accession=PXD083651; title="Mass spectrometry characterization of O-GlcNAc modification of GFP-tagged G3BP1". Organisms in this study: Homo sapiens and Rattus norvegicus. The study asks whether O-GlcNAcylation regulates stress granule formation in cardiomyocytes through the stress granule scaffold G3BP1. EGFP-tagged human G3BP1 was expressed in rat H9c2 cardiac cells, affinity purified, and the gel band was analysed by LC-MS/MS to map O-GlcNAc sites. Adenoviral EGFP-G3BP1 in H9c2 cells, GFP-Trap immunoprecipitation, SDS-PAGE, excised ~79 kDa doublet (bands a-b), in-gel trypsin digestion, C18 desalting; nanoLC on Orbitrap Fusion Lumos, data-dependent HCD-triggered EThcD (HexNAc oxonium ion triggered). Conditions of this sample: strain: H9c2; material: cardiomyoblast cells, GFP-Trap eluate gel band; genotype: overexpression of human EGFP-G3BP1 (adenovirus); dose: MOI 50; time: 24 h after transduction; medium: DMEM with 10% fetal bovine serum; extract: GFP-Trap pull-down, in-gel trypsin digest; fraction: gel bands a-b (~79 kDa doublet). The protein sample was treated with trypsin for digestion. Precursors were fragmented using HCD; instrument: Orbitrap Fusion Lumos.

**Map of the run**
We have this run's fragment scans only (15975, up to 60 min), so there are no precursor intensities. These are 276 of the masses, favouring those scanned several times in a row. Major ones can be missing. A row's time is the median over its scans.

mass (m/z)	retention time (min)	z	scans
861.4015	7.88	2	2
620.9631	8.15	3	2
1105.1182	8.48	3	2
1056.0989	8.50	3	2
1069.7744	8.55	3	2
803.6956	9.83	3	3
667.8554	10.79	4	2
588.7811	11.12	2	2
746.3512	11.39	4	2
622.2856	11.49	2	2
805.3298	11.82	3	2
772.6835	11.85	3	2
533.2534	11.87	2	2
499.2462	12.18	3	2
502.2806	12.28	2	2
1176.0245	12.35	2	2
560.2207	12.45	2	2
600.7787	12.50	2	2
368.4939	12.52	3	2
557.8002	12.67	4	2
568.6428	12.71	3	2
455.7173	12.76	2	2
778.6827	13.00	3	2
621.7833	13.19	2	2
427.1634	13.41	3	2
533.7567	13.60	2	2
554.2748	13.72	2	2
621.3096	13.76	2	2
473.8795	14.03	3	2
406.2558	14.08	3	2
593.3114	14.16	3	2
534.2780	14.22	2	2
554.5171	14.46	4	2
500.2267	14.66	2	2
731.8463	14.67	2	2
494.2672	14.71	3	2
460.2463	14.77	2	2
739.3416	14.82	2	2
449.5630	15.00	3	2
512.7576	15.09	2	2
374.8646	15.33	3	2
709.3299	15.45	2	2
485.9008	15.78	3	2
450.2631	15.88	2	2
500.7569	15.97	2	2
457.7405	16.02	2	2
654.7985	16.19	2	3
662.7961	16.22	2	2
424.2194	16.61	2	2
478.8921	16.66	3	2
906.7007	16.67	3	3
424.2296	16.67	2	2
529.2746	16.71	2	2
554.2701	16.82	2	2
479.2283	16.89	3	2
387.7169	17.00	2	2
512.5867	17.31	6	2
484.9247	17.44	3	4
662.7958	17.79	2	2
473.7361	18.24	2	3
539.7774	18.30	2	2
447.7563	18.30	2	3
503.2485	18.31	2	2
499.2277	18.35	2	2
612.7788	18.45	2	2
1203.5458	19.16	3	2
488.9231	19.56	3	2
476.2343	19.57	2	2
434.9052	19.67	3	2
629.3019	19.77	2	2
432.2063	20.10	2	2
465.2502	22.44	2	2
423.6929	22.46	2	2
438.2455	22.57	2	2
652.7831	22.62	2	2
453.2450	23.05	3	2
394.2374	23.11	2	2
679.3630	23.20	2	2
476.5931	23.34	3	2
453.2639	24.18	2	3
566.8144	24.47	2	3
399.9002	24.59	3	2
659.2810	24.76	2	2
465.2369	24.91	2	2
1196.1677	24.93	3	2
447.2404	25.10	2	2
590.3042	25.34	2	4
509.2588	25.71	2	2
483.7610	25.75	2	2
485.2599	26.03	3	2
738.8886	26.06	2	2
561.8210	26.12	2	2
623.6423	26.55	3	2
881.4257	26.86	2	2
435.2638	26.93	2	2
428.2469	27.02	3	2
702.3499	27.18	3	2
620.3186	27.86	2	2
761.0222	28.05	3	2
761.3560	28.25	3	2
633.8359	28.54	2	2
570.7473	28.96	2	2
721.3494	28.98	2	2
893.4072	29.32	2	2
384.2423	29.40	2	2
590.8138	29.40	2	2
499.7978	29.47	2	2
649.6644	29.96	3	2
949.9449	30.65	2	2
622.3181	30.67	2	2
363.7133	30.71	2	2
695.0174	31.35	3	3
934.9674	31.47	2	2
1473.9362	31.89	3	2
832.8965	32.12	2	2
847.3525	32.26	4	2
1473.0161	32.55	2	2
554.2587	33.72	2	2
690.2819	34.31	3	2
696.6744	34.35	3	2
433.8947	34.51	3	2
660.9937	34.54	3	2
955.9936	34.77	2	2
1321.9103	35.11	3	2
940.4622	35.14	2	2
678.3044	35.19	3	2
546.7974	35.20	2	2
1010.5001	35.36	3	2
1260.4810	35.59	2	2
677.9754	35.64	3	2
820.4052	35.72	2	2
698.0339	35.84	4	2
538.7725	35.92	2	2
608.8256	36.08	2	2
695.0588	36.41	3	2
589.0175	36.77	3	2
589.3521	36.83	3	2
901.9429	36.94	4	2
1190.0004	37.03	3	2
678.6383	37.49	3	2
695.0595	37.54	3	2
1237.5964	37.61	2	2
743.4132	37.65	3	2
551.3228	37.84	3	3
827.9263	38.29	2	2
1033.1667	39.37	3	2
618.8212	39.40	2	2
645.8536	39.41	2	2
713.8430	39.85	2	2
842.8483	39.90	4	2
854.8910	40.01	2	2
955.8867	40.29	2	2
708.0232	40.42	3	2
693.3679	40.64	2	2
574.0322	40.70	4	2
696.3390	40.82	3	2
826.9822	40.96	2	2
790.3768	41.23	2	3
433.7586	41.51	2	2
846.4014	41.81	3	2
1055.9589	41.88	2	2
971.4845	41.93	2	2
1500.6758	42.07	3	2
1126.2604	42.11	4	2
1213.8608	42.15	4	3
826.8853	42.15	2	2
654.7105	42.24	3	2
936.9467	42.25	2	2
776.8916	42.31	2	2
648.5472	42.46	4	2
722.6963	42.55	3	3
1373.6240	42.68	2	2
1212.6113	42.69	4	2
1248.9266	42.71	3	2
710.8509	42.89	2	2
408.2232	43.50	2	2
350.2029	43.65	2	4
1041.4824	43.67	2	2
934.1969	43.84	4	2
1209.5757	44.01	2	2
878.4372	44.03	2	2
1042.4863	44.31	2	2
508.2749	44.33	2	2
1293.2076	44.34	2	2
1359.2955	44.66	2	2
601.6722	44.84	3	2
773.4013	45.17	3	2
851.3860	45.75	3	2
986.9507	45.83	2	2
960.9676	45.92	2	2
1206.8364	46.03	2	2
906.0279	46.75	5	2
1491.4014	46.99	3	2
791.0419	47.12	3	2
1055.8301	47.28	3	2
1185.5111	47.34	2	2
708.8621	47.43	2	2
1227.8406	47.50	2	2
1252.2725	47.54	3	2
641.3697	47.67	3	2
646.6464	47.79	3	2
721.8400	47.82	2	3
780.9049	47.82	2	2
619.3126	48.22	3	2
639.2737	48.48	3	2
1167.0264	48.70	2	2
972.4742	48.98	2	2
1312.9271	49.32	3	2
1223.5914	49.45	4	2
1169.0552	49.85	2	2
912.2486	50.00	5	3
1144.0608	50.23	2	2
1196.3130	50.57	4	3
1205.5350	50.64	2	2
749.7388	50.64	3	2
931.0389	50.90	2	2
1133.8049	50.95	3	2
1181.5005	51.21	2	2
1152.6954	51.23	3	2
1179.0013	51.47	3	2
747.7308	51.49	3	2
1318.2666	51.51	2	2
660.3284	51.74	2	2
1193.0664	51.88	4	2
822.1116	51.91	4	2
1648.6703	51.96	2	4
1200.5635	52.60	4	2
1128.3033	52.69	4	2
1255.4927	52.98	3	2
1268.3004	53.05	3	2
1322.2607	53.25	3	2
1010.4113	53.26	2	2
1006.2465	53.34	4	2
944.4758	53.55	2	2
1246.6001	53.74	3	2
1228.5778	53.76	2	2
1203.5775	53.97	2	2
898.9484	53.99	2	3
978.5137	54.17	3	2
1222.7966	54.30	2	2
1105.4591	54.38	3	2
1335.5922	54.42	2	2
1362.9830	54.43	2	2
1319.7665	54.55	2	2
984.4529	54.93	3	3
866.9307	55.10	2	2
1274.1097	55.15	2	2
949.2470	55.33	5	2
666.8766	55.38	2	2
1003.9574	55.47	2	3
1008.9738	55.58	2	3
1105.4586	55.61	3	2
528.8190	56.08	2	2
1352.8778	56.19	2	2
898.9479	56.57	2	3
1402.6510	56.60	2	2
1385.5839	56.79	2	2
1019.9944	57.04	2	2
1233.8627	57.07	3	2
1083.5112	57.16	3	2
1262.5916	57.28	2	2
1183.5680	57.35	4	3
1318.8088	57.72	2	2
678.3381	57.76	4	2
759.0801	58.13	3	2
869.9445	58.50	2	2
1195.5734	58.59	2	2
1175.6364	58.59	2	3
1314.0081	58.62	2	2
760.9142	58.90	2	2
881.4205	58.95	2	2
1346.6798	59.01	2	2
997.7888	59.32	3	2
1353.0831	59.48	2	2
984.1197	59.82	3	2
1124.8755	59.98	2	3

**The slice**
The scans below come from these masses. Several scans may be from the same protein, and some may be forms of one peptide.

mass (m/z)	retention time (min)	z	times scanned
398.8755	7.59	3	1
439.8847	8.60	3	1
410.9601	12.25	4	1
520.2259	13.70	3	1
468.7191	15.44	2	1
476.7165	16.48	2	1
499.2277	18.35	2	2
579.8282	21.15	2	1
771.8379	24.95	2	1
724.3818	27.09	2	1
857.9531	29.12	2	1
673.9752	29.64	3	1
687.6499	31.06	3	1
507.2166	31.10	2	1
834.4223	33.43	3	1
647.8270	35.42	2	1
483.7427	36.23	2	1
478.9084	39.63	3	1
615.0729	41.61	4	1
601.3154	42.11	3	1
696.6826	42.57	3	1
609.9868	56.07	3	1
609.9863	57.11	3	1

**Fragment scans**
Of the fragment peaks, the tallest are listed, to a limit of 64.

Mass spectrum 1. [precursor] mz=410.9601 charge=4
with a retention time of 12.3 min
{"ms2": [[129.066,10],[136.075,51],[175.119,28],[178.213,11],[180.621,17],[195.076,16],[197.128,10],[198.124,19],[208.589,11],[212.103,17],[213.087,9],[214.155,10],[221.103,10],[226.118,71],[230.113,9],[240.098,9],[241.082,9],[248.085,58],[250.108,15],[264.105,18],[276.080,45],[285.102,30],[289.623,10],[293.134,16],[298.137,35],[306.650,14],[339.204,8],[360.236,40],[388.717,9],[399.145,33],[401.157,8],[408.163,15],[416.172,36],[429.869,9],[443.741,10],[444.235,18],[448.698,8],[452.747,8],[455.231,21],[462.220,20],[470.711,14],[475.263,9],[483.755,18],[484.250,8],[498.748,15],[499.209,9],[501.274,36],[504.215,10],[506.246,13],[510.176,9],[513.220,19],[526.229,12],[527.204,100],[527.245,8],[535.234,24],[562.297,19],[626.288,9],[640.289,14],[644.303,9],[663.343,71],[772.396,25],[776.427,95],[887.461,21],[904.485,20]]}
Ranked matches:
1) M[Oxidation]HNQIPQITSDGKR - very strong, 99%
Protein: ATP-dependent RNA helicase DDX1 (Ddx1, Q641Y8, Rattus norvegicus)
What each peak is: 175.119 y1+ +R, 360.236 y3+ +GK, 180.621 y3++, 475.263 y4+ +D, 562.297 y5+ +S, 663.343 y6+ +T, 776.427 y7+ +I, 388.717 y7++, 904.485 y8+ +Q, 452.747 y8++, 501.274 y9++ +P, 285.102 b2+ +M[Oxidation]H, 399.145 b3+ +N, 527.204 b4+ +Q, 264.105 b4++, 640.289 b5+ +I, 887.461 y8-NH3+, 443.741 y8-H2O++, 444.235 y8-NH3++, 221.103 b2-CH4SO+, 510.176 b4-NH3+, 499.209 a4+, 198.124 internal-PQ-CO, 226.118 internal-PQ, 339.204 internal-QIP

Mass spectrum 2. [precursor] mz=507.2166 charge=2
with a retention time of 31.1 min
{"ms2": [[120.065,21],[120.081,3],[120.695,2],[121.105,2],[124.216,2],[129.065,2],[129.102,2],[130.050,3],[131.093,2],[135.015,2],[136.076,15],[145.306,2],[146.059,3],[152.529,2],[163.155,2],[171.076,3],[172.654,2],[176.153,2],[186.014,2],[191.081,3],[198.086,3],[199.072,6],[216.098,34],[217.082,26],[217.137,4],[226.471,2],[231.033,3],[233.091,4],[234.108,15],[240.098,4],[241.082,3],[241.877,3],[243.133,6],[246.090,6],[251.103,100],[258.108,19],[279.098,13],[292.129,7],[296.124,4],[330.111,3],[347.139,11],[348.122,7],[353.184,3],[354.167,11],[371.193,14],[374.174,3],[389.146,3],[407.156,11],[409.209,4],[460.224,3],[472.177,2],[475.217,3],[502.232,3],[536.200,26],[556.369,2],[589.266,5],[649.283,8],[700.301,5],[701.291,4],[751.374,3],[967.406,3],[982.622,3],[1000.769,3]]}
Ranked matches:
1) DYQELMNT - very strong, 99%
Protein: Keratin, type II cytoskeletal 1 (KRT1, P04264, Homo sapiens) (or a close relative), a common contaminant
What each peak is: 120.065 y1+ +T, 234.108 y2+ +N, 279.098 b2+ +DY, 407.156 b3+ +Q, 536.200 b4+ +E, 649.283 b5+ +L, 216.098 y2-H2O+, 217.082 y2-NH3+, 347.139 y3-H2O+, 348.122 y3-NH3+, 460.224 y4-H2O+, 589.266 y5-H2O+, 389.146 b3-H2O+, 251.103 a2+, 240.098 internal-QE-H2O, 243.133 internal-EL, 246.090 internal-MN, 258.108 internal-QE, 292.129 internal-YQ, 353.184 internal-QEL-H2O, 371.193 internal-QEL, 374.174 internal-ELM, 502.232 internal-QELM, 136.076 imm(Y)

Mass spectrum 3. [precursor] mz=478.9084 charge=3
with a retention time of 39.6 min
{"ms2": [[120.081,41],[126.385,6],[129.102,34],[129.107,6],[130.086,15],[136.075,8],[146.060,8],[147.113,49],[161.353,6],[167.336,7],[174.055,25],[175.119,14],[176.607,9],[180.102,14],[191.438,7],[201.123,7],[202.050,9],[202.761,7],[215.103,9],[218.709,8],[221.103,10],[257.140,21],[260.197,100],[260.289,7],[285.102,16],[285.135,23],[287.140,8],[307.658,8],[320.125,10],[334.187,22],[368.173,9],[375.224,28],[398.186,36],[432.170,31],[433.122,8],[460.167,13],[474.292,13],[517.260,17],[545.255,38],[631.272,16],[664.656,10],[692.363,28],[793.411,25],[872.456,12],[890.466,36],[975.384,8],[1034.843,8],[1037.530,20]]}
Ranked matches:
1) IM[Oxidation]HFPTW[Dioxidation]VDLK - strong, 90%
Protein: ATP-dependent RNA helicase DDX1 (Ddx1, Q641Y8, Rattus norvegicus)
What each peak is: 147.113 y1+ +K, 260.197 y2+ +L, 375.224 y3+ +D, 474.292 y4+ +V, 692.363 y5+ +W[Dioxidation], 793.411 y6+ +T, 890.466 y7+ +P, 1037.530 y8+ +F, 398.186 b3+ +IM[Oxidation]H, 545.255 b4+ +F, 129.102 y1-H2O+, 130.086 y1-NH3+, 872.456 y7-H2O+, 334.187 b3-CH4SO+, 517.260 a4+, 215.103 internal-VD, 257.140 internal-HF-CO, 285.102 internal-M[Oxidation]H, 285.135 internal-HF, 320.125 internal-TW[Dioxidation], 432.170 internal-M[Oxidation]HF, 631.272 internal-PTW[Dioxidation]VD, 120.081 imm(F)

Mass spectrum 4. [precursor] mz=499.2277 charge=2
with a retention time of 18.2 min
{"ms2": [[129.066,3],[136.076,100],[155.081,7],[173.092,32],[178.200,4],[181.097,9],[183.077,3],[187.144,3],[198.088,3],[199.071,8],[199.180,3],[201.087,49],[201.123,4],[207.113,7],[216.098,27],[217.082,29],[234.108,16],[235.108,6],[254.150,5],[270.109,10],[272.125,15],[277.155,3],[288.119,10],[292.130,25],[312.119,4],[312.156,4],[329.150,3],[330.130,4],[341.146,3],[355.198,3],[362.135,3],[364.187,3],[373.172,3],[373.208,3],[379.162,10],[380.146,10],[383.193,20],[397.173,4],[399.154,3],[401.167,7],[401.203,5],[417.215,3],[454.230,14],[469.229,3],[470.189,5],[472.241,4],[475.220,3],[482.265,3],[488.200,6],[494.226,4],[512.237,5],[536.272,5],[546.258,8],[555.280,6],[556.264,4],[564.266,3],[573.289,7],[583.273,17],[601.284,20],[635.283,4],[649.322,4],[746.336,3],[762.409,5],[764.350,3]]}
Ranked matches:
1) AEAESLYQS - very strong, 99%
Protein: Keratin, type II cytoskeletal 1 (KRT1, P04264, Homo sapiens) (or a close relative), a common contaminant
What each peak is: 234.108 y2+ +QS, 397.173 y3+ +Y, 201.087 b2+ +AE, 272.125 b3+ +A, 401.167 b4+ +E, 488.200 b5+ +S, 601.284 b6+ +L, 764.350 b7+ +Y, 216.098 y2-H2O+, 217.082 y2-NH3+, 379.162 y3-H2O+, 380.146 y3-NH3+, 183.077 b2-H2O+, 470.189 b5-H2O+, 583.273 b6-H2O+, 746.336 b7-H2O+, 173.092 a2+, 373.172 a4+, 573.289 a6+, 201.123 internal-SL, 270.109 internal-AES-H2O, 277.155 internal-LY, 288.119 internal-AES, 292.130 internal-YQ, 312.119 internal-EAE-H2O, 330.130 internal-EAE, 364.187 internal-SLY, 401.203 internal-AESL, 136.076 imm(Y)

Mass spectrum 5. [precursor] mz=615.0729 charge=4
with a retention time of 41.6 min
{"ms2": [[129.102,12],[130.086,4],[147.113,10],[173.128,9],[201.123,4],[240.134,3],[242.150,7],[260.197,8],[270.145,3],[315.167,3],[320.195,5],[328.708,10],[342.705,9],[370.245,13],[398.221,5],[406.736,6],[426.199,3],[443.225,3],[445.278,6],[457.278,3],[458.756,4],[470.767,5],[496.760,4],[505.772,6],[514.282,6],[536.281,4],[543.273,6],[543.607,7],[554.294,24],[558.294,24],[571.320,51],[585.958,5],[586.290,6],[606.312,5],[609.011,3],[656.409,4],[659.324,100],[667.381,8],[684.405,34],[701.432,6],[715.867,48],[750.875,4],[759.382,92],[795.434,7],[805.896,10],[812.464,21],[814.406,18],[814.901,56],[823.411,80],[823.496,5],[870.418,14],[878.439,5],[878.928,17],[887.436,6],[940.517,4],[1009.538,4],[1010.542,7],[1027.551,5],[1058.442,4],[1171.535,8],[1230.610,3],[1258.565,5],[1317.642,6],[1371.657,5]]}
Ranked matches:
1) KQISNLQQSISDAEQRGENALK - very strong, 99%
Protein: Keratin, type II cytoskeletal 1 (KRT1, P04264, Homo sapiens) (or a close relative), a common contaminant
What each peak is: 147.113 y1+ +K, 260.197 y2+ +L, 445.278 y4+ +NA, 558.294 y10++, 1230.610 y11+ +D, 1317.642 y12+ +S, 659.324 y12++, 715.867 y13++ +I, 759.382 y14++ +S, 823.411 y15++ +Q, 887.436 y16++ +Q, 370.245 b3+ +KQI, 457.278 b4+ +S, 571.320 b5+ +N, 684.405 b6+ +L, 342.705 b6++, 812.464 b7+ +Q, 406.736 b7++, 940.517 b8+ +Q, 470.767 b8++, 1027.551 b9+ +S, 514.282 b9++, 129.102 y1-H2O+, 130.086 y1-NH3+, 750.875 y14-NH3++, 814.406 y15-H2O++, 814.901 y15-NH3++, 878.439 y16-H2O++, 878.928 y16-NH3++, 240.134 b2-NH3+, 554.294 b5-NH3+, 667.381 b6-NH3+, 795.434 b7-NH3+, 398.221 b7-NH3++, 1009.538 b9-H2O+, 505.772 b9-NH3++, 656.409 a6+, 173.128 internal-IS-CO, 201.123 internal-IS, 242.150 internal-QI, 315.167 internal-ISN, 443.225 internal-QISN

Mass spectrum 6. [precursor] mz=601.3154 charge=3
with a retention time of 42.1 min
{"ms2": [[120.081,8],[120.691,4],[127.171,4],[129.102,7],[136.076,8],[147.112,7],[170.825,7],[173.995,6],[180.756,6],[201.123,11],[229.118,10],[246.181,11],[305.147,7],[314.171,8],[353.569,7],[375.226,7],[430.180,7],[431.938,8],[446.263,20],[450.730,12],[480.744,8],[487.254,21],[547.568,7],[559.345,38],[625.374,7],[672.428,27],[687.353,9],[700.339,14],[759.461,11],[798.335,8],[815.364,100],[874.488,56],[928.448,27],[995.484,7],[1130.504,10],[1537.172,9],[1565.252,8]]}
Ranked matches:
1) DNNRSLDLDSIIAEVK - very strong, 99%
Protein: Keratin, type II cytoskeletal 1 (KRT1, P04264, Homo sapiens) (or a close relative), a common contaminant
What each peak is: 147.112 y1+ +K, 246.181 y2+ +V, 375.226 y3+ +E, 446.263 y4+ +A, 559.345 y5+ +I, 672.428 y6+ +I, 759.461 y7+ +S, 874.488 y8+ +D, 700.339 b6+, 815.364 b7+ +D, 928.448 b8+ +L, 1130.504 b10+ +DS, 129.102 y1-H2O+, 798.335 b7-NH3+, 201.123 internal-SL, 229.118 internal-LD, 314.171 internal-IAE

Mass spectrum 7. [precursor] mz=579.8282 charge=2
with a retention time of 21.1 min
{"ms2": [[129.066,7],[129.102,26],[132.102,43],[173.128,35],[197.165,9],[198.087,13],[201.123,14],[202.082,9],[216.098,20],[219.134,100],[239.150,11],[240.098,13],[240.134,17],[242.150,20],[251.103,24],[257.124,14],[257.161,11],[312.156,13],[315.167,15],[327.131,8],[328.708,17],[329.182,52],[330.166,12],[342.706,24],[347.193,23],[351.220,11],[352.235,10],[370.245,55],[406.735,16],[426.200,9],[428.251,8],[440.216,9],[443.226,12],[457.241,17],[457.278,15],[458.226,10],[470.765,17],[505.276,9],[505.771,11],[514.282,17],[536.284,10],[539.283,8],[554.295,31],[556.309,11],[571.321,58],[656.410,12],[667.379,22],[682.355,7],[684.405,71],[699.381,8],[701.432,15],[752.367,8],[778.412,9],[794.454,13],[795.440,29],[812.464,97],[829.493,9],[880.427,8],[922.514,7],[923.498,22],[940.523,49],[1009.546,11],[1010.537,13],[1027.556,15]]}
Compared with scan 5, this peptide measures about 1298.62 Da lighter. The peaks in common include scan 5's b6+, b6++, b7+, b7++, b8+, b8++, b9+ and b9++.
Ranked matches:
1) KQISNLQQSI - very strong, 99%
Protein: Keratin, type II cytoskeletal 1 (KRT1, P04264, Homo sapiens) (or a close relative), a common contaminant
What each peak is: 132.102 y1+ +I, 219.134 y2+ +S, 347.193 y3+ +Q, 257.161 b2+ +KQ, 370.245 b3+ +I, 457.278 b4+ +S, 571.321 b5+ +N, 684.405 b6+ +L, 342.706 b6++, 812.464 b7+ +Q, 406.735 b7++, 940.523 b8+ +Q, 470.765 b8++, 1027.556 b9+ +S, 514.282 b9++, 201.123 y2-H2O+, 329.182 y3-H2O+, 330.166 y3-NH3+, 457.241 y4-H2O+, 458.226 y4-NH3+, 239.150 b2-H2O+, 240.134 b2-NH3+, 352.235 b3-H2O+, 554.295 b5-NH3+, 667.379 b6-NH3+, 794.454 b7-H2O+, 795.440 b7-NH3+, 922.514 b8-H2O+, 923.498 b8-NH3+, 1009.546 b9-H2O+, 1010.537 b9-NH3+, 505.276 b9-H2O++, 505.771 b9-NH3++, 656.410 a6+, 198.087 internal-QS-H2O, 202.082 internal-SN, 216.098 internal-QS, 242.150 internal-QI, 257.124 internal-QQ, 315.167 internal-ISN, 428.251 internal-ISNL, 443.226 internal-QISN

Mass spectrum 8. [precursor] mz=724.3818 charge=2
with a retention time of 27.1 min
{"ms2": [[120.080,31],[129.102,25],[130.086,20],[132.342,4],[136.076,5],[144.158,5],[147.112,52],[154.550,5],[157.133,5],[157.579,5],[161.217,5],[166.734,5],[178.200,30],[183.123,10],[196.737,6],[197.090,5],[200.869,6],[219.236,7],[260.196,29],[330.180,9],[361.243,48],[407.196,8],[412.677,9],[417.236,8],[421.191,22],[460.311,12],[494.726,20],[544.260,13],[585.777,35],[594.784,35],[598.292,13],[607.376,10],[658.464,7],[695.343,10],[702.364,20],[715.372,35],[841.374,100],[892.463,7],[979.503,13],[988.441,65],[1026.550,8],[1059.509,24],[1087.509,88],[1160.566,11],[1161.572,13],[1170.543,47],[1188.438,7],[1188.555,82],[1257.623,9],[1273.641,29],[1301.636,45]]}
Ranked matches:
1) [Delta:H(2)C(2)]-RTNAENEFVTIK - moderate, 70%
2) none of these - very weak, 30%
Protein: Keratin, type II cytoskeletal 1 (KRT1, P04264, Homo sapiens) (or a close relative), a common contaminant, if the peptide is right
What each peak is: 147.112 y1+ +K, 260.196 y2+ +I, 361.243 y3+ +T, 460.311 y4+ +V, 607.376 y5+ +F, 979.503 y8+ +ENE, 183.123 b1+ +[Delta:H(2)C(2)]-R, 598.292 b5+, 841.374 b7+ +NE, 421.191 b7++, 988.441 b8+ +F, 494.726 b8++, 1087.509 b9+ +V, 544.260 b9++, 1188.555 b10+ +T, 594.784 b10++, 1301.636 b11+ +I, 129.102 y1-H2O+, 130.086 y1-NH3+, 412.677 b7-NH3++, 1170.543 b10-H2O+, 585.777 b10-H2O++, 1059.509 a9+, 1160.566 a10+, 1273.641 a11+, 715.372 p-H2O++, 120.080 imm(F), 1161.572 a10+ iso1

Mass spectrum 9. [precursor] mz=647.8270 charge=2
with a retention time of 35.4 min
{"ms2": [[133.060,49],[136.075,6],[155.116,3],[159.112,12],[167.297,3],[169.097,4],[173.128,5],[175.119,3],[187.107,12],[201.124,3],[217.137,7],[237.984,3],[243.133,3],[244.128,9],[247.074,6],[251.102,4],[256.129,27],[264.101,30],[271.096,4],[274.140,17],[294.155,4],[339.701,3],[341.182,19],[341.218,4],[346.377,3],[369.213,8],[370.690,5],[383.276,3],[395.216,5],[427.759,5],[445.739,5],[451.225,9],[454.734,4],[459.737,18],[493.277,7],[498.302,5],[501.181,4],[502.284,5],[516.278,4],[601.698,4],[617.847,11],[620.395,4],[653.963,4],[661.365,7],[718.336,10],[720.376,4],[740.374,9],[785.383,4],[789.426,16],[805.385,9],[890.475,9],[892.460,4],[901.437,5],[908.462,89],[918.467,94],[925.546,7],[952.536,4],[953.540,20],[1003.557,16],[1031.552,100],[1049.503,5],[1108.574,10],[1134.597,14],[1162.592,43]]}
Ranked matches:
1) LLRDYQELMN - very strong, 99%
Protein: Keratin, type II cytoskeletal 1 (KRT1, P04264, Homo sapiens) (or a close relative), a common contaminant
What each peak is: 133.060 y1+ +N, 264.101 y2+ +M, 383.276 b3+ +LLR, 498.302 b4+ +D, 661.365 b5+ +Y, 789.426 b6+ +Q, 395.216 b6++, 918.467 b7+ +E, 459.737 b7++, 1031.552 b8+ +L, 516.278 b8++, 1162.592 b9+ +M, 247.074 y2-NH3+, 901.437 b7-NH3+, 451.225 b7-NH3++, 890.475 a7+, 1003.557 a8+, 1134.597 a9+, 243.133 internal-EL, 136.075 imm(Y)

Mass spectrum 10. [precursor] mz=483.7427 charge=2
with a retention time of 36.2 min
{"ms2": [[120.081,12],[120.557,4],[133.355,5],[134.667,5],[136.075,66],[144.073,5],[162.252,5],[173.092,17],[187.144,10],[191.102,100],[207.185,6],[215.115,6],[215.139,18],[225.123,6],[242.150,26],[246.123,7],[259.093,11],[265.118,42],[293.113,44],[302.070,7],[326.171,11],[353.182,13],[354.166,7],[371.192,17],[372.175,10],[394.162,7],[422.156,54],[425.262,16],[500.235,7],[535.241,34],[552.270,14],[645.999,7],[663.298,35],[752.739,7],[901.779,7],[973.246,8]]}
Ranked matches:
1) YEELQITA - very strong, 98%
Protein: Keratin, type II cytoskeletal 1 (KRT1, P04264, Homo sapiens) (or a close relative), a common contaminant
What each peak is: 191.102 y2+ +TA, 293.113 b2+ +YE, 422.156 b3+ +E, 535.241 b4+ +L, 663.298 b5+ +Q, 173.092 y2-H2O+, 265.118 a2+, 394.162 a3+, 187.144 internal-IT-CO, 215.139 internal-IT, 242.150 internal-LQ, 259.093 internal-EE, 353.182 internal-ELQ-H2O, 354.166 internal-EEL-H2O, 371.192 internal-ELQ, 372.175 internal-EEL, 500.235 internal-EELQ, 136.075 imm(Y)

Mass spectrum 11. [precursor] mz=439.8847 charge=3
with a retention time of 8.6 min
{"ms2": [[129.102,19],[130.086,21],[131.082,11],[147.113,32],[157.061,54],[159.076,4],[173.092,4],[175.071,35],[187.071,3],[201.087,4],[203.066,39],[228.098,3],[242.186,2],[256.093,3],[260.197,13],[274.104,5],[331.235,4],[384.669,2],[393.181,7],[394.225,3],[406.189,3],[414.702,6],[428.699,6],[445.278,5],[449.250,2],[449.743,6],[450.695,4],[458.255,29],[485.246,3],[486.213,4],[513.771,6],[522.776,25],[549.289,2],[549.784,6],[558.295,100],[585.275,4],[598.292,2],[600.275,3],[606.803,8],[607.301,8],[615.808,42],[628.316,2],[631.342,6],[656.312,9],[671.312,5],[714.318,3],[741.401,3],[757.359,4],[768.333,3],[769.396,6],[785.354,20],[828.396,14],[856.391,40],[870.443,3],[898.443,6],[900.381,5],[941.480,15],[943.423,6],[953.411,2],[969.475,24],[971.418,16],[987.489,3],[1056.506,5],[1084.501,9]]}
Relative to scan 5, the neutral mass is about 1139.63 Da lighter. The peaks in common include scan 5's y1+, y2+, y4+ and y10++.
Ranked matches:
1) SDAEQRGENALK - very strong, 99%
Protein: Keratin, type II cytoskeletal 1 (KRT1, P04264, Homo sapiens) (or a close relative), a common contaminant
What each peak is: 147.113 y1+ +K, 260.197 y2+ +L, 331.235 y3+ +A, 445.278 y4+ +N, 631.342 y6+ +GE, 394.225 y7++ +R, 458.255 y8++ +Q, 522.776 y9++ +E, 558.295 y10++ +A, 615.808 y11++ +D, 203.066 b2+ +SD, 274.104 b3+ +A, 129.102 y1-H2O+, 130.086 y1-NH3+, 242.186 y2-H2O+, 449.250 y8-H2O++, 449.743 y8-NH3++, 513.771 y9-H2O++, 549.289 y10-H2O++, 549.784 y10-NH3++, 606.803 y11-H2O++, 607.301 y11-NH3++, 256.093 b3-H2O+, 175.071 a2+, 159.076 internal-DA-CO, 173.092 internal-AE-CO, 187.071 internal-DA, 201.087 internal-AE, 485.246 internal-AEQR

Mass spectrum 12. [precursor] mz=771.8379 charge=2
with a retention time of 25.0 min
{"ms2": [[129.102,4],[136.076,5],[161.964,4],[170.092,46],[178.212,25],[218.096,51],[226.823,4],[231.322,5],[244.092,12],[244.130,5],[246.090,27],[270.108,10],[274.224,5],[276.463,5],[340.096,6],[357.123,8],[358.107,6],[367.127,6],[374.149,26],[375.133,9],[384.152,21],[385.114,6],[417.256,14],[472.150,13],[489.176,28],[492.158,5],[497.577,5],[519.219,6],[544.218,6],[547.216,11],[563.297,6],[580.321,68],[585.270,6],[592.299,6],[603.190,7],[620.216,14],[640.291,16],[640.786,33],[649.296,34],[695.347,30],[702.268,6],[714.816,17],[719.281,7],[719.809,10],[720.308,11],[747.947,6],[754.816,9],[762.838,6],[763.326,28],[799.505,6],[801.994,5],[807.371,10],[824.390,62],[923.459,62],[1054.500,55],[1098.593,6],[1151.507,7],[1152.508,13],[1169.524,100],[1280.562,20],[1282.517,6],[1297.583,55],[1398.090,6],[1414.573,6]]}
Ranked matches:
1) NMQDMVEDYRNK - very strong, 99%
Protein: Keratin, type II cytoskeletal 1 (KRT1, P04264, Homo sapiens) (or a close relative), a common contaminant
What each peak is: 417.256 y3+ +RNK, 580.321 y4+ +Y, 695.347 y5+ +D, 824.390 y6+ +E, 923.459 y7+ +V, 1054.500 y8+ +M, 1169.524 y9+ +D, 585.270 y9++, 1297.583 y10+ +Q, 649.296 y10++, 714.816 y11++ +M, 246.090 b2+ +NM, 374.149 b3+ +Q, 489.176 b4+ +D, 620.216 b5+ +M, 719.281 b6+ +V, 1282.517 b10+, 129.102 y1-H2O+, 244.130 y2-NH3+, 563.297 y4-NH3+, 807.371 y6-NH3+, 1151.507 y9-H2O+, 1152.508 y9-NH3+, 1280.562 y10-NH3+, 640.291 y10-H2O++, 640.786 y10-NH3++, 357.123 b3-NH3+, 472.150 b4-NH3+, 603.190 b5-NH3+, 218.096 a2+, 762.838 p-H2O++, 763.326 p-NH3++, 244.092 internal-QD, 375.133 internal-MQD, 136.076 imm(Y)

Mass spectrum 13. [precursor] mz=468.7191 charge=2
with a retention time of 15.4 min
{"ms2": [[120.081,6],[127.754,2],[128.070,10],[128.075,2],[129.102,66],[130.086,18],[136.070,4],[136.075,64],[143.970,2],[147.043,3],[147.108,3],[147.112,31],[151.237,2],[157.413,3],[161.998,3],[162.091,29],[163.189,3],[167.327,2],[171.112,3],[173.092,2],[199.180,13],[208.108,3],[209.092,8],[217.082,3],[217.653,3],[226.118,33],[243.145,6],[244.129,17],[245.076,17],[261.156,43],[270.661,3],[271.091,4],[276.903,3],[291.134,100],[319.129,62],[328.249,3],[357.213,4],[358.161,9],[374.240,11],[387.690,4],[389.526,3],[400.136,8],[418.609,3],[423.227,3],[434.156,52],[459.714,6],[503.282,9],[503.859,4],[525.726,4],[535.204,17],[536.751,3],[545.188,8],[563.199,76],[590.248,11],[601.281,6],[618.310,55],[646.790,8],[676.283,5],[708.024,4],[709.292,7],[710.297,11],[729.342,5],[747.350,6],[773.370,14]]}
Ranked matches:
1) [Delta:H(2)C(2)]-YEDEINK - strong, 90%
Protein: Keratin, type II cytoskeletal 1 (KRT1, P04264, Homo sapiens) (or a close relative), a common contaminant
What each peak is: 147.112 y1+ +K, 261.156 y2+ +N, 374.240 y3+ +I, 503.282 y4+ +E, 618.310 y5+ +D, 747.350 y6+ +E, 319.129 b2+ +[Delta:H(2)C(2)]-YE, 434.156 b3+ +D, 563.199 b4+ +E, 676.283 b5+ +I, 129.102 y1-H2O+, 130.086 y1-NH3+, 243.145 y2-H2O+, 244.129 y2-NH3+, 357.213 y3-NH3+, 601.281 y5-NH3+, 729.342 y6-H2O+, 545.188 b4-H2O+, 162.091 a1+, 291.134 a2+, 535.204 a4+, 459.714 p-H2O++, 217.082 internal-ED-CO, 245.076 internal-ED, 358.161 internal-DEI, 136.075 imm(Y)

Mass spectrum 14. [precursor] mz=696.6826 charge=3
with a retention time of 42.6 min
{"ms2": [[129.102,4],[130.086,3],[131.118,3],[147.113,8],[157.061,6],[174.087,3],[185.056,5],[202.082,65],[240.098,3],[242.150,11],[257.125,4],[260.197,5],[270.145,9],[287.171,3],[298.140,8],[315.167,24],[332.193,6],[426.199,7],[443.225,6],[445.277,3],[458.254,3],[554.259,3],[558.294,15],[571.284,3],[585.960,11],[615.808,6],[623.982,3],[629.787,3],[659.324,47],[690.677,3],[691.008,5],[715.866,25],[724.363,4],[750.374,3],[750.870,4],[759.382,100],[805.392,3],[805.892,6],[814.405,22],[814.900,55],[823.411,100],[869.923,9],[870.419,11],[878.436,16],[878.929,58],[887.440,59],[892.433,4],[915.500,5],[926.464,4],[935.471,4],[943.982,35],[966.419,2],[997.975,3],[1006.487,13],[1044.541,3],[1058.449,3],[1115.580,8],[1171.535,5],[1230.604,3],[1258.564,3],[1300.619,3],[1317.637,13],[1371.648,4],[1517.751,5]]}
Relative to scan 5, the neutral mass is about 369.24 Da lighter. Shared peaks include that scan's y10++, y11+, y12+, y12++, y13++, y14++, y15++ and y16++. Moved by the same mass: scan 5's b5+ to 202.082 (b2+ here), b6+ to 315.167 (b3+ here), b7+ to 443.225 (b4+ here), b8+ to 571.284 (b5+ here).
Ranked matches:
1) SNLQQSISDAEQRGENALK - very strong, 99%
Protein: Keratin, type II cytoskeletal 1 (KRT1, P04264, Homo sapiens) (or a close relative), a common contaminant
What each peak is: 147.113 y1+ +K, 260.197 y2+ +L, 445.277 y4+ +NA, 915.500 y8+, 458.254 y8++, 1044.541 y9+ +E, 1115.580 y10+ +A, 558.294 y10++, 1230.604 y11+ +D, 615.808 y11++, 1317.637 y12+ +S, 659.324 y12++, 715.866 y13++ +I, 1517.751 y14+ +S, 759.382 y14++, 823.411 y15++ +Q, 887.440 y16++ +Q, 943.982 y17++ +L, 202.082 b2+ +SN, 315.167 b3+ +L, 443.225 b4+ +Q, 571.284 b5+ +Q, 129.102 y1-H2O+, 130.086 y1-NH3+, 1300.619 y12-NH3+, 750.374 y14-H2O++, 750.870 y14-NH3++, 814.405 y15-H2O++, 814.900 y15-NH3++, 878.436 y16-H2O++, 878.929 y16-NH3++, 935.471 y17-NH3++, 185.056 b2-NH3+, 298.140 b3-NH3+, 426.199 b4-NH3+, 554.259 b5-NH3+, 174.087 a2+, 287.171 a3+, 690.677 p-H2O+++, 691.008 p-NH3+++, 242.150 internal-LQ, 257.125 internal-QQ

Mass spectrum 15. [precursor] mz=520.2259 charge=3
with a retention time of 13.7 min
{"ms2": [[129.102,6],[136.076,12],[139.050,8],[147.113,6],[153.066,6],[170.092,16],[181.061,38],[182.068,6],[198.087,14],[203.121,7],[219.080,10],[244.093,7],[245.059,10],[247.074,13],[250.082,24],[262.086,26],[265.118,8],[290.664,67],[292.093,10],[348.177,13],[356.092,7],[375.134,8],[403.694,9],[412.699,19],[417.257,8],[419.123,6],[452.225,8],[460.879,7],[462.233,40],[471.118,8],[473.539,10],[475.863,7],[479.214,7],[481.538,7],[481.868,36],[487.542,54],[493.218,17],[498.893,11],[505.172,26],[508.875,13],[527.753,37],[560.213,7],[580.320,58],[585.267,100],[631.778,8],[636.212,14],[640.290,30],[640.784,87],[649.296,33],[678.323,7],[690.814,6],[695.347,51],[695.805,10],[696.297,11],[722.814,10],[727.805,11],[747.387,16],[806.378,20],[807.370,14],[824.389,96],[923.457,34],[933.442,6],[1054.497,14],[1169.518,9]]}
Against scan 12, this peptide measures about 15.99 Da heavier. The peaks in common include that scan's y4+, y5+, y6+, y7+, y8+, y9+, y9++ and y10++. Shifted by that mass, divided by the ion's charge: that scan's b2+ to 262.086, b4+ to 505.172, b5+ to 636.212, y11++ to 722.814.
Ranked matches:
1) NM[Oxidation]QDMVEDYRNK - very strong, 99%
Protein: Keratin, type II cytoskeletal 1 (KRT1, P04264, Homo sapiens) (or a close relative), a common contaminant
What each peak is: 147.113 y1+ +K, 417.257 y3+ +RN, 580.320 y4+ +Y, 290.664 y4++, 695.347 y5+ +D, 348.177 y5++, 824.389 y6+ +E, 412.699 y6++, 923.457 y7+ +V, 462.233 y7++, 1054.497 y8+ +M, 527.753 y8++, 1169.518 y9+ +D, 585.267 y9++, 649.296 y10++ +Q, 722.814 y11++ +M[Oxidation], 262.086 b2+ +NM[Oxidation], 505.172 b4+ +QD, 636.212 b5+ +M, 129.102 y1-H2O+, 678.323 y5-NH3+, 806.378 y6-H2O+, 807.370 y6-NH3+, 403.694 y6-H2O++, 640.290 y10-H2O++, 640.784 y10-NH3++, 690.814 y11-CH4SO++, 198.087 b2-CH4SO+, 245.059 b2-NH3+, 498.893 p-CH4SO+++, 219.080 internal-DM-CO, 244.093 internal-QD, 247.074 internal-DM, 375.134 internal-QDM, 136.076 imm(Y)

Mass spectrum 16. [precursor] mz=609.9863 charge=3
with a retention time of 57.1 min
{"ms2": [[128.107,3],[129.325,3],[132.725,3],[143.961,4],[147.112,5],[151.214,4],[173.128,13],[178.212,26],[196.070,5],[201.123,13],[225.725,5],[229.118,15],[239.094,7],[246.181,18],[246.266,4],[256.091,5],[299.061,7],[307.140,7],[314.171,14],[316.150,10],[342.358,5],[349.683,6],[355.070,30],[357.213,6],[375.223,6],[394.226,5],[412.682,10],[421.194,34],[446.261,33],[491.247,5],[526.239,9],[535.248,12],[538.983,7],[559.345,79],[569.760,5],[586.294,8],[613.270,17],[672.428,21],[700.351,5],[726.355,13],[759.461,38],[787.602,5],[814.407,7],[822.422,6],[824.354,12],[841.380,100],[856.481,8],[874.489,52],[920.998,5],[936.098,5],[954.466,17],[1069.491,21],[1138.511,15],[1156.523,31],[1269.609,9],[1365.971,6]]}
Compared with scan 6, this peptide measures about 26.01 Da heavier. The peaks in common include scan 6's y1+, y2+, y3+, y4+, y5+, y6+, y7+ and y8+. Moved by the same mass: scan 6's b6+ to 726.355, b7+ to 841.380, b8+ to 954.466, b10+ to 1156.523.
Ranked matches:
1) [Delta:H(2)C(2)]-DNNRSLDLDSIIAEVK - strong, 85%
2) none of these - very weak, 15%
Protein: Keratin, type II cytoskeletal 1 (KRT1, P04264, Homo sapiens) (or a close relative), a common contaminant
What each peak is: 147.112 y1+ +K, 246.181 y2+ +V, 375.223 y3+ +E, 446.261 y4+ +A, 559.345 y5+ +I, 672.428 y6+ +I, 759.461 y7+ +S, 874.489 y8+ +D, 256.091 b2+ +[Delta:H(2)C(2)]-DN, 526.239 b4+ +NR, 613.270 b5+ +S, 307.140 b5++, 726.355 b6+ +L, 841.380 b7+ +D, 421.194 b7++, 954.466 b8+ +L, 1069.491 b9+ +D, 535.248 b9++, 1156.523 b10+ +S, 1269.609 b11+ +I, 357.213 y3-H2O+, 856.481 y8-H2O+, 824.354 b7-NH3+, 412.682 b7-NH3++, 1138.511 b10-H2O+, 569.760 b10-H2O++, 173.128 internal-SL-CO, 201.123 internal-SL, 229.118 internal-LD, 314.171 internal-IAE, 316.150 internal-SLD

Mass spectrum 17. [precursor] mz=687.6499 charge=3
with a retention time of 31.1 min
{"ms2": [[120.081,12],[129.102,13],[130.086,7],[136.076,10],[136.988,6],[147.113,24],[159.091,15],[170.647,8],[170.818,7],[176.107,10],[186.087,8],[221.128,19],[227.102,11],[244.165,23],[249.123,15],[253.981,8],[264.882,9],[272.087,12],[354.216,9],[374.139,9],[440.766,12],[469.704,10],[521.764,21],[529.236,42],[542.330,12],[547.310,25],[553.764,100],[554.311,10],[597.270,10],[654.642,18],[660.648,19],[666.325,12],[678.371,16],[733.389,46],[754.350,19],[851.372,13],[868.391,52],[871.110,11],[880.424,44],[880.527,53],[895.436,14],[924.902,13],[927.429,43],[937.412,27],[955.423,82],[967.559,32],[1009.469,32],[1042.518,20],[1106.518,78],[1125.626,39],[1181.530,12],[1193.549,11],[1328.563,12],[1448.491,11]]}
Ranked matches:
1) [Acetyl]-DNTRPGANSPEM[Oxidation]WSEAIK - moderate, 65%
2) none of these - very weak, 35%
Protein: ATP-dependent RNA helicase DDX1 (Ddx1, Q641Y8, Rattus norvegicus), if the peptide is right
What each peak is: 147.113 y1+ +K, 547.310 y5+, 733.389 y6+ +W, 880.424 y7+ +M[Oxidation], 1009.469 y8+ +E, 1106.518 y9+ +P, 553.764 y9++, 1193.549 y10+ +S, 895.436 y16++, 272.087 b2+ +[Acetyl]-DN, 529.236 b4+ +TR, 754.350 b7+ +PGA, 868.391 b8+ +N, 955.423 b9+ +S, 1181.530 b11+ +PE, 1328.563 b12+ +M[Oxidation], 129.102 y1-H2O+, 130.086 y1-NH3+, 1042.518 y9-CH4SO+, 521.764 y9-CH4SO++, 851.372 b8-NH3+, 937.412 b9-H2O+, 469.704 b9-NH3++, 927.429 a9+, 186.087 internal-AN, 227.102 internal-PE, 374.139 internal-PEM[Oxidation], 159.091 imm(W)

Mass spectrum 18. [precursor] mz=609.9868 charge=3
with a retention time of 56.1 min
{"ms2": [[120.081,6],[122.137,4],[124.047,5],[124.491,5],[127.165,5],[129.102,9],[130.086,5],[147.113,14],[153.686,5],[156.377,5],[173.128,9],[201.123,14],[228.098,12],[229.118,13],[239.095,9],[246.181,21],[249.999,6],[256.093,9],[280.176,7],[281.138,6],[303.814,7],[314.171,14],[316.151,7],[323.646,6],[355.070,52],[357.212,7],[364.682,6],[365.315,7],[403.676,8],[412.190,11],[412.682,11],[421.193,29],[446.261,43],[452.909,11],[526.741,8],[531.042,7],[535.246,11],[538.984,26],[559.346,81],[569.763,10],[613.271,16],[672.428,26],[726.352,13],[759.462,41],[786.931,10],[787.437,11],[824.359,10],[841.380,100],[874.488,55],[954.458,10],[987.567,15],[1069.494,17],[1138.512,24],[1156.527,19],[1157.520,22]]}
The same precursor as scan 16. The peaks in common include scan 16's b10+, y1+, y2+, y4+, y5+, y6+, y7+ and y8+.
Ranked matches:
1) [Delta:H(2)C(2)]-DNNRSLDLDSIIAEVK - moderate, 75%
2) none of these - very weak, 25%
Protein: Keratin, type II cytoskeletal 1 (KRT1, P04264, Homo sapiens) (or a close relative), a common contaminant, if the peptide is right
What each peak is: 147.113 y1+ +K, 246.181 y2+ +V, 446.261 y4+ +AE, 559.346 y5+ +I, 280.176 y5++, 672.428 y6+ +I, 759.462 y7+ +S, 874.488 y8+ +D, 987.567 y9+ +L, 786.931 y14++, 256.093 b2+ +[Delta:H(2)C(2)]-DN, 613.271 b5+ +NRS, 726.352 b6+ +L, 841.380 b7+ +D, 421.193 b7++, 954.458 b8+ +L, 1069.494 b9+ +D, 535.246 b9++, 1156.527 b10+ +S, 129.102 y1-H2O+, 130.086 y1-NH3+, 357.212 y3-H2O+, 824.359 b7-NH3+, 412.190 b7-H2O++, 412.682 b7-NH3++, 526.741 b9-NH3++, 1138.512 b10-H2O+, 569.763 b10-H2O++, 228.098 a2+, 173.128 internal-SL-CO, 201.123 internal-SL, 229.118 internal-LD, 314.171 internal-IAE, 316.151 internal-SLD, 787.437 y14++ iso1, 1157.520 b10+ iso1

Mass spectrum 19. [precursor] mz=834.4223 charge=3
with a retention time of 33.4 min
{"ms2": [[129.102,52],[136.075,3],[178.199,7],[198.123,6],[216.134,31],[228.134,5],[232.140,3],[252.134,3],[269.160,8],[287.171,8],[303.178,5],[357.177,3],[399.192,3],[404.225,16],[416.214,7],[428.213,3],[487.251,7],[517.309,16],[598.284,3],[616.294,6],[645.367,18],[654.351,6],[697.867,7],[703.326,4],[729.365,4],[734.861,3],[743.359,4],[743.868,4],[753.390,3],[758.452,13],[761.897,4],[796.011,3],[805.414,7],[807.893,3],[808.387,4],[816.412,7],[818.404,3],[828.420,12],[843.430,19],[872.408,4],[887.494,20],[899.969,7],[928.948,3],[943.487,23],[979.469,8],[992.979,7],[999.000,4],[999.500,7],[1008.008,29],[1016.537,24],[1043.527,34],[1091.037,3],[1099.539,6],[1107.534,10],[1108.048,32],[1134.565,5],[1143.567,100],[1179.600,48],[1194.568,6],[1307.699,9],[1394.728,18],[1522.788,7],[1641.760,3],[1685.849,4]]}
Ranked matches:
1) SKAEAESLYQSKYEELQITAGR - very strong, 99%
Protein: Keratin, type II cytoskeletal 1 (KRT1, P04264, Homo sapiens) (or a close relative), a common contaminant
What each peak is: 232.140 y2+ +GR, 303.178 y3+ +A, 404.225 y4+ +T, 517.309 y5+ +I, 645.367 y6+ +Q, 758.452 y7+ +L, 887.494 y8+ +E, 1016.537 y9+ +E, 1179.600 y10+ +Y, 1307.699 y11+ +K, 654.351 y11++, 1394.728 y12+ +S, 697.867 y12++, 1522.788 y13+ +Q, 761.897 y13++, 1685.849 y14+ +Y, 843.430 y14++, 899.969 y15++ +L, 943.487 y16++ +S, 1008.008 y17++ +E, 1043.527 y18++ +A, 1108.048 y19++ +E, 1143.567 y20++ +A, 805.414 y21+++ +K, 216.134 b2+ +SK, 287.171 b3+ +A, 416.214 b4+ +E, 487.251 b5+ +A, 616.294 b6+ +E, 703.326 b7+ +S, 816.412 b8+ +L, 979.469 b9+ +Y, 1107.534 b10+ +Q, 1194.568 b11+ +S, 743.359 b13++ +KY, 807.893 b14++ +E, 872.408 b15++ +E, 928.948 b16++ +L, 992.979 b17++ +Q, 753.390 y13-NH3++, 999.000 y17-H2O++, 1099.539 y19-NH3++, 1134.565 y20-H2O++, 198.123 b2-H2O+, 269.160 b3-H2O+, 399.192 b4-NH3+, 598.284 b6-H2O+, 1091.037 b19-H2O++, 828.420 p-H2O+++, 136.075 imm(Y), 808.387 b14++ iso1, 999.500 y17-H2O++ iso1

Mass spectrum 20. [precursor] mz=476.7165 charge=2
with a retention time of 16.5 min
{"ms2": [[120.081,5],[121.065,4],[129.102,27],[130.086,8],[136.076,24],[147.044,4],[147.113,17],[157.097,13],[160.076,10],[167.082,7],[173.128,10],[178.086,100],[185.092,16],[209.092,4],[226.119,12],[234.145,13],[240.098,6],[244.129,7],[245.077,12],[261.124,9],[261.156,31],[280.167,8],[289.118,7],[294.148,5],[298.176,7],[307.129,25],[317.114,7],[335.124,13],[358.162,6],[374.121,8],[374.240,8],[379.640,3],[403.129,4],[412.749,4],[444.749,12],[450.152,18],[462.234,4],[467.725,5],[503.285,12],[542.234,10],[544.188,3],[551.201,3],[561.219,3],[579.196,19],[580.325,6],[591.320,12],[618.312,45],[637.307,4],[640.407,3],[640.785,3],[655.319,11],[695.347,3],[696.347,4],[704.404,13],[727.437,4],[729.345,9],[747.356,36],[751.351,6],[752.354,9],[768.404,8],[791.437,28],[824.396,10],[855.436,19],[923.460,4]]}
Against scan 13, the neutral mass is about 15.99 Da heavier. Recurring here: that scan's y1+, y2+, y3+, y4+, y5+ and y6+. Moved by the same mass: scan 13's b2+ to 335.124, b3+ to 450.152, b4+ to 579.196.
Ranked matches:
1) [Acetyl]-YEDEINK - strong, 85%
2) none of these - very weak, 15%
Protein: Keratin, type II cytoskeletal 1 (KRT1, P04264, Homo sapiens) (or a close relative), a common contaminant
What each peak is: 147.113 y1+ +K, 261.156 y2+ +N, 374.240 y3+ +I, 503.285 y4+ +E, 618.312 y5+ +D, 747.356 y6+ +E, 335.124 b2+ +[Acetyl]-YE, 450.152 b3+ +D, 579.196 b4+ +E, 129.102 y1-H2O+, 130.086 y1-NH3+, 244.129 y2-NH3+, 729.345 y6-H2O+, 317.114 b2-H2O+, 178.086 a1+, 307.129 a2+, 551.201 a4+, 245.077 internal-ED, 358.162 internal-DEI, 374.121 internal-EDE, 136.076 imm(Y)

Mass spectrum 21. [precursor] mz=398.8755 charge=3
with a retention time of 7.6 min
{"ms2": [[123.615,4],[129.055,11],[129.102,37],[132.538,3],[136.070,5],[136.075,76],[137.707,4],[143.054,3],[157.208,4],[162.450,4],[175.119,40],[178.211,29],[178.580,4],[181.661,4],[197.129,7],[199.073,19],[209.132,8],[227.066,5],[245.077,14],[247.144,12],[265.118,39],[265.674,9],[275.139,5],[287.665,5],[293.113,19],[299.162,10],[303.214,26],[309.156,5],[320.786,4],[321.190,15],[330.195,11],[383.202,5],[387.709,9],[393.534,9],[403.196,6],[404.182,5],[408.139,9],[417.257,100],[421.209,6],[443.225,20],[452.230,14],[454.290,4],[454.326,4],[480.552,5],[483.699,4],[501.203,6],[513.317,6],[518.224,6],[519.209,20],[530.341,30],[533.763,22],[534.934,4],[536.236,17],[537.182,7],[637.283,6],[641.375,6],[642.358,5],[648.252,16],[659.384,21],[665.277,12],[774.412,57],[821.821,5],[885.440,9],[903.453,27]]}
Ranked matches:
1) KYEDEINKR - very strong, 99%
Protein: Keratin, type II cytoskeletal 1 (KRT1, P04264, Homo sapiens) (or a close relative), a common contaminant
What each peak is: 175.119 y1+ +R, 303.214 y2+ +K, 417.257 y3+ +N, 209.132 y3++, 530.341 y4+ +I, 265.674 y4++, 659.384 y5+ +E, 330.195 y5++, 774.412 y6+ +D, 387.709 y6++, 903.453 y7+ +E, 452.230 y7++, 533.763 y8++ +Y, 421.209 b3+ +KYE, 536.236 b4+ +D, 665.277 b5+ +E, 513.317 y4-NH3+, 641.375 y5-H2O+, 642.358 y5-NH3+, 321.190 y5-H2O++, 885.440 y7-H2O+, 443.225 y7-H2O++, 275.139 b2-NH3+, 403.196 b3-H2O+, 404.182 b3-NH3+, 518.224 b4-H2O+, 519.209 b4-NH3+, 648.252 b5-NH3+, 637.283 a5+, 227.066 internal-ED-H2O, 245.077 internal-ED, 265.118 internal-YE-CO, 293.113 internal-YE, 408.139 internal-YED, 537.182 internal-YEDE, 136.075 imm(Y)

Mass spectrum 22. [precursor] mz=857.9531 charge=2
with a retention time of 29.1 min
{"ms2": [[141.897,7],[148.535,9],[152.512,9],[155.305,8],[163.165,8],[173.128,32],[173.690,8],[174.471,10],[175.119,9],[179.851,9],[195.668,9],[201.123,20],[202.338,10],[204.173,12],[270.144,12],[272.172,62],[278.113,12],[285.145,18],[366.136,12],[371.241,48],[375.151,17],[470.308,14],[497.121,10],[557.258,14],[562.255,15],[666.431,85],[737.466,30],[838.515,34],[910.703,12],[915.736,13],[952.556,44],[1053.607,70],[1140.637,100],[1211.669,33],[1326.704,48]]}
Ranked matches:
1) SLSTDASTNTAPVVVPR - very strong, 99%
Protein: La ribonucleoprotein 4B (Larp4b, A0A8I6AUI4, Rattus norvegicus)
What each peak is: 175.119 y1+ +R, 272.172 y2+ +P, 371.241 y3+ +V, 470.308 y4+ +V, 666.431 y6+ +PV, 737.466 y7+ +A, 838.515 y8+ +T, 952.556 y9+ +N, 1053.607 y10+ +T, 1140.637 y11+ +S, 1211.669 y12+ +A, 1326.704 y13+ +D, 201.123 b2+ +SL, 270.144 b3-H2O+, 557.258 b6-H2O+, 173.128 a2+, 375.151 internal-STDA

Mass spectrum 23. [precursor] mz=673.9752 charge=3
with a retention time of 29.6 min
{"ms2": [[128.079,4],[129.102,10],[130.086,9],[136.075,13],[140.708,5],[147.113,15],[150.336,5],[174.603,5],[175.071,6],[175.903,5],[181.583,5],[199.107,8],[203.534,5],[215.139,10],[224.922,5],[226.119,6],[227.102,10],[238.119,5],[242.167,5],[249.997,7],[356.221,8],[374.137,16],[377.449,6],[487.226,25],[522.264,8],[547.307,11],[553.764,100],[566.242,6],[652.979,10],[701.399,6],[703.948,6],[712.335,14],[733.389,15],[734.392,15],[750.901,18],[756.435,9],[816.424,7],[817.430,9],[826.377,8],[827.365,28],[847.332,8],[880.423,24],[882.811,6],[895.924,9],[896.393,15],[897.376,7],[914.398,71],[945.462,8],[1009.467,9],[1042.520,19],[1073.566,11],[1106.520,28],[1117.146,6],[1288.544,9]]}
Ranked matches:
1) DNTRPGAN[Deamidated]SPEM[Oxidation]WSEAIK - strong, 95%
Protein: ATP-dependent RNA helicase DDX1 (Ddx1, Q641Y8, Rattus norvegicus)
What each peak is: 147.113 y1+ +K, 547.307 y5+, 733.389 y6+ +W, 880.423 y7+ +M[Oxidation], 1009.467 y8+ +E, 1106.520 y9+ +P, 553.764 y9++, 895.924 y16++, 487.226 b4+, 712.335 b7+ +PGA, 827.365 b8+ +N[Deamidated], 914.398 b9+ +S, 129.102 y1-H2O+, 130.086 y1-NH3+, 816.424 y7-CH4SO+, 945.462 y8-CH4SO+, 1042.520 y9-CH4SO+, 896.393 b9-H2O+, 897.376 b9-NH3+, 199.107 internal-PE-CO, 226.119 internal-PGA, 227.102 internal-PE, 374.137 internal-PEM[Oxidation]

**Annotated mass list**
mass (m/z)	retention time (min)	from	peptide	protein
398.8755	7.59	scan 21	KYEDEINKR	KRT1 of Homo sapiens (or a close relative), a contaminant
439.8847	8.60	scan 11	SDAEQRGENALK	KRT1 of Homo sapiens (or a close relative), a contaminant
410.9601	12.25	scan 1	M[Oxidation]HNQIPQITSDGKR	Ddx1
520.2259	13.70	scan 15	NM[Oxidation]QDMVEDYRNK	KRT1 of Homo sapiens (or a close relative), a contaminant
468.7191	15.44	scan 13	[Delta:H(2)C(2)]-YEDEINK	KRT1 of Homo sapiens (or a close relative), a contaminant
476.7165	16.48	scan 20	[Acetyl]-YEDEINK	KRT1 of Homo sapiens (or a close relative), a contaminant
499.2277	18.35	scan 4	AEAESLYQS	KRT1 of Homo sapiens (or a close relative), a contaminant
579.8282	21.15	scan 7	KQISNLQQSI	KRT1 of Homo sapiens (or a close relative), a contaminant
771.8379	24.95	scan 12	NMQDMVEDYRNK	KRT1 of Homo sapiens (or a close relative), a contaminant
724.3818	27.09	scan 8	[Delta:H(2)C(2)]-RTNAENEFVTIK (uncertain)	KRT1 of Homo sapiens (or a close relative), a contaminant, if the peptide is right
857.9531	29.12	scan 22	SLSTDASTNTAPVVVPR	Larp4b
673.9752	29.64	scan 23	DNTRPGAN[Deamidated]SPEM[Oxidation]WSEAIK	Ddx1
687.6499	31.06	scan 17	[Acetyl]-DNTRPGANSPEM[Oxidation]WSEAIK (uncertain)	Ddx1, if the peptide is right
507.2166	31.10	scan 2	DYQELMNT	KRT1 of Homo sapiens (or a close relative), a contaminant
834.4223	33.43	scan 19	SKAEAESLYQSKYEELQITAGR	KRT1 of Homo sapiens (or a close relative), a contaminant
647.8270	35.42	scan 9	LLRDYQELMN	KRT1 of Homo sapiens (or a close relative), a contaminant
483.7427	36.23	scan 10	YEELQITA	KRT1 of Homo sapiens (or a close relative), a contaminant
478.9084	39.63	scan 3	IM[Oxidation]HFPTW[Dioxidation]VDLK	Ddx1
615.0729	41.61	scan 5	KQISNLQQSISDAEQRGENALK	KRT1 of Homo sapiens (or a close relative), a contaminant
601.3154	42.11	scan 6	DNNRSLDLDSIIAEVK	KRT1 of Homo sapiens (or a close relative), a contaminant
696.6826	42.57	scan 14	SNLQQSISDAEQRGENALK	KRT1 of Homo sapiens (or a close relative), a contaminant
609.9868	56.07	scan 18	[Delta:H(2)C(2)]-DNNRSLDLDSIIAEVK (uncertain)	KRT1 of Homo sapiens (or a close relative), a contaminant, if the peptide is right
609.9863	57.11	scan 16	[Delta:H(2)C(2)]-DNNRSLDLDSIIAEVK	KRT1 of Homo sapiens (or a close relative), a contaminant

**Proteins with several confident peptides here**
- Scans 1, 3 and 23: 3 peptides of ATP-dependent RNA helicase DDX1 (Ddx1, Q641Y8, Rattus norvegicus). These scans cover residues 387-400, 422-432 and 473-490 of its 740 residues. Scan 17 may belong here too.
- Scans 2, 4, 5, 6, 7, 9, 10, 11, 12, 13, 14, 15, 16, 19, 20 and 21: 13 peptides of Keratin, type II cytoskeletal 1 (KRT1, P04264, Homo sapiens), a common contaminant. These scans cover residues 258-277, 340-355, 365-386, 417-438 and 461-471 of its 644 residues. 5 of the peptides could also come from a close relative. Scans 8 and 18 may belong here too.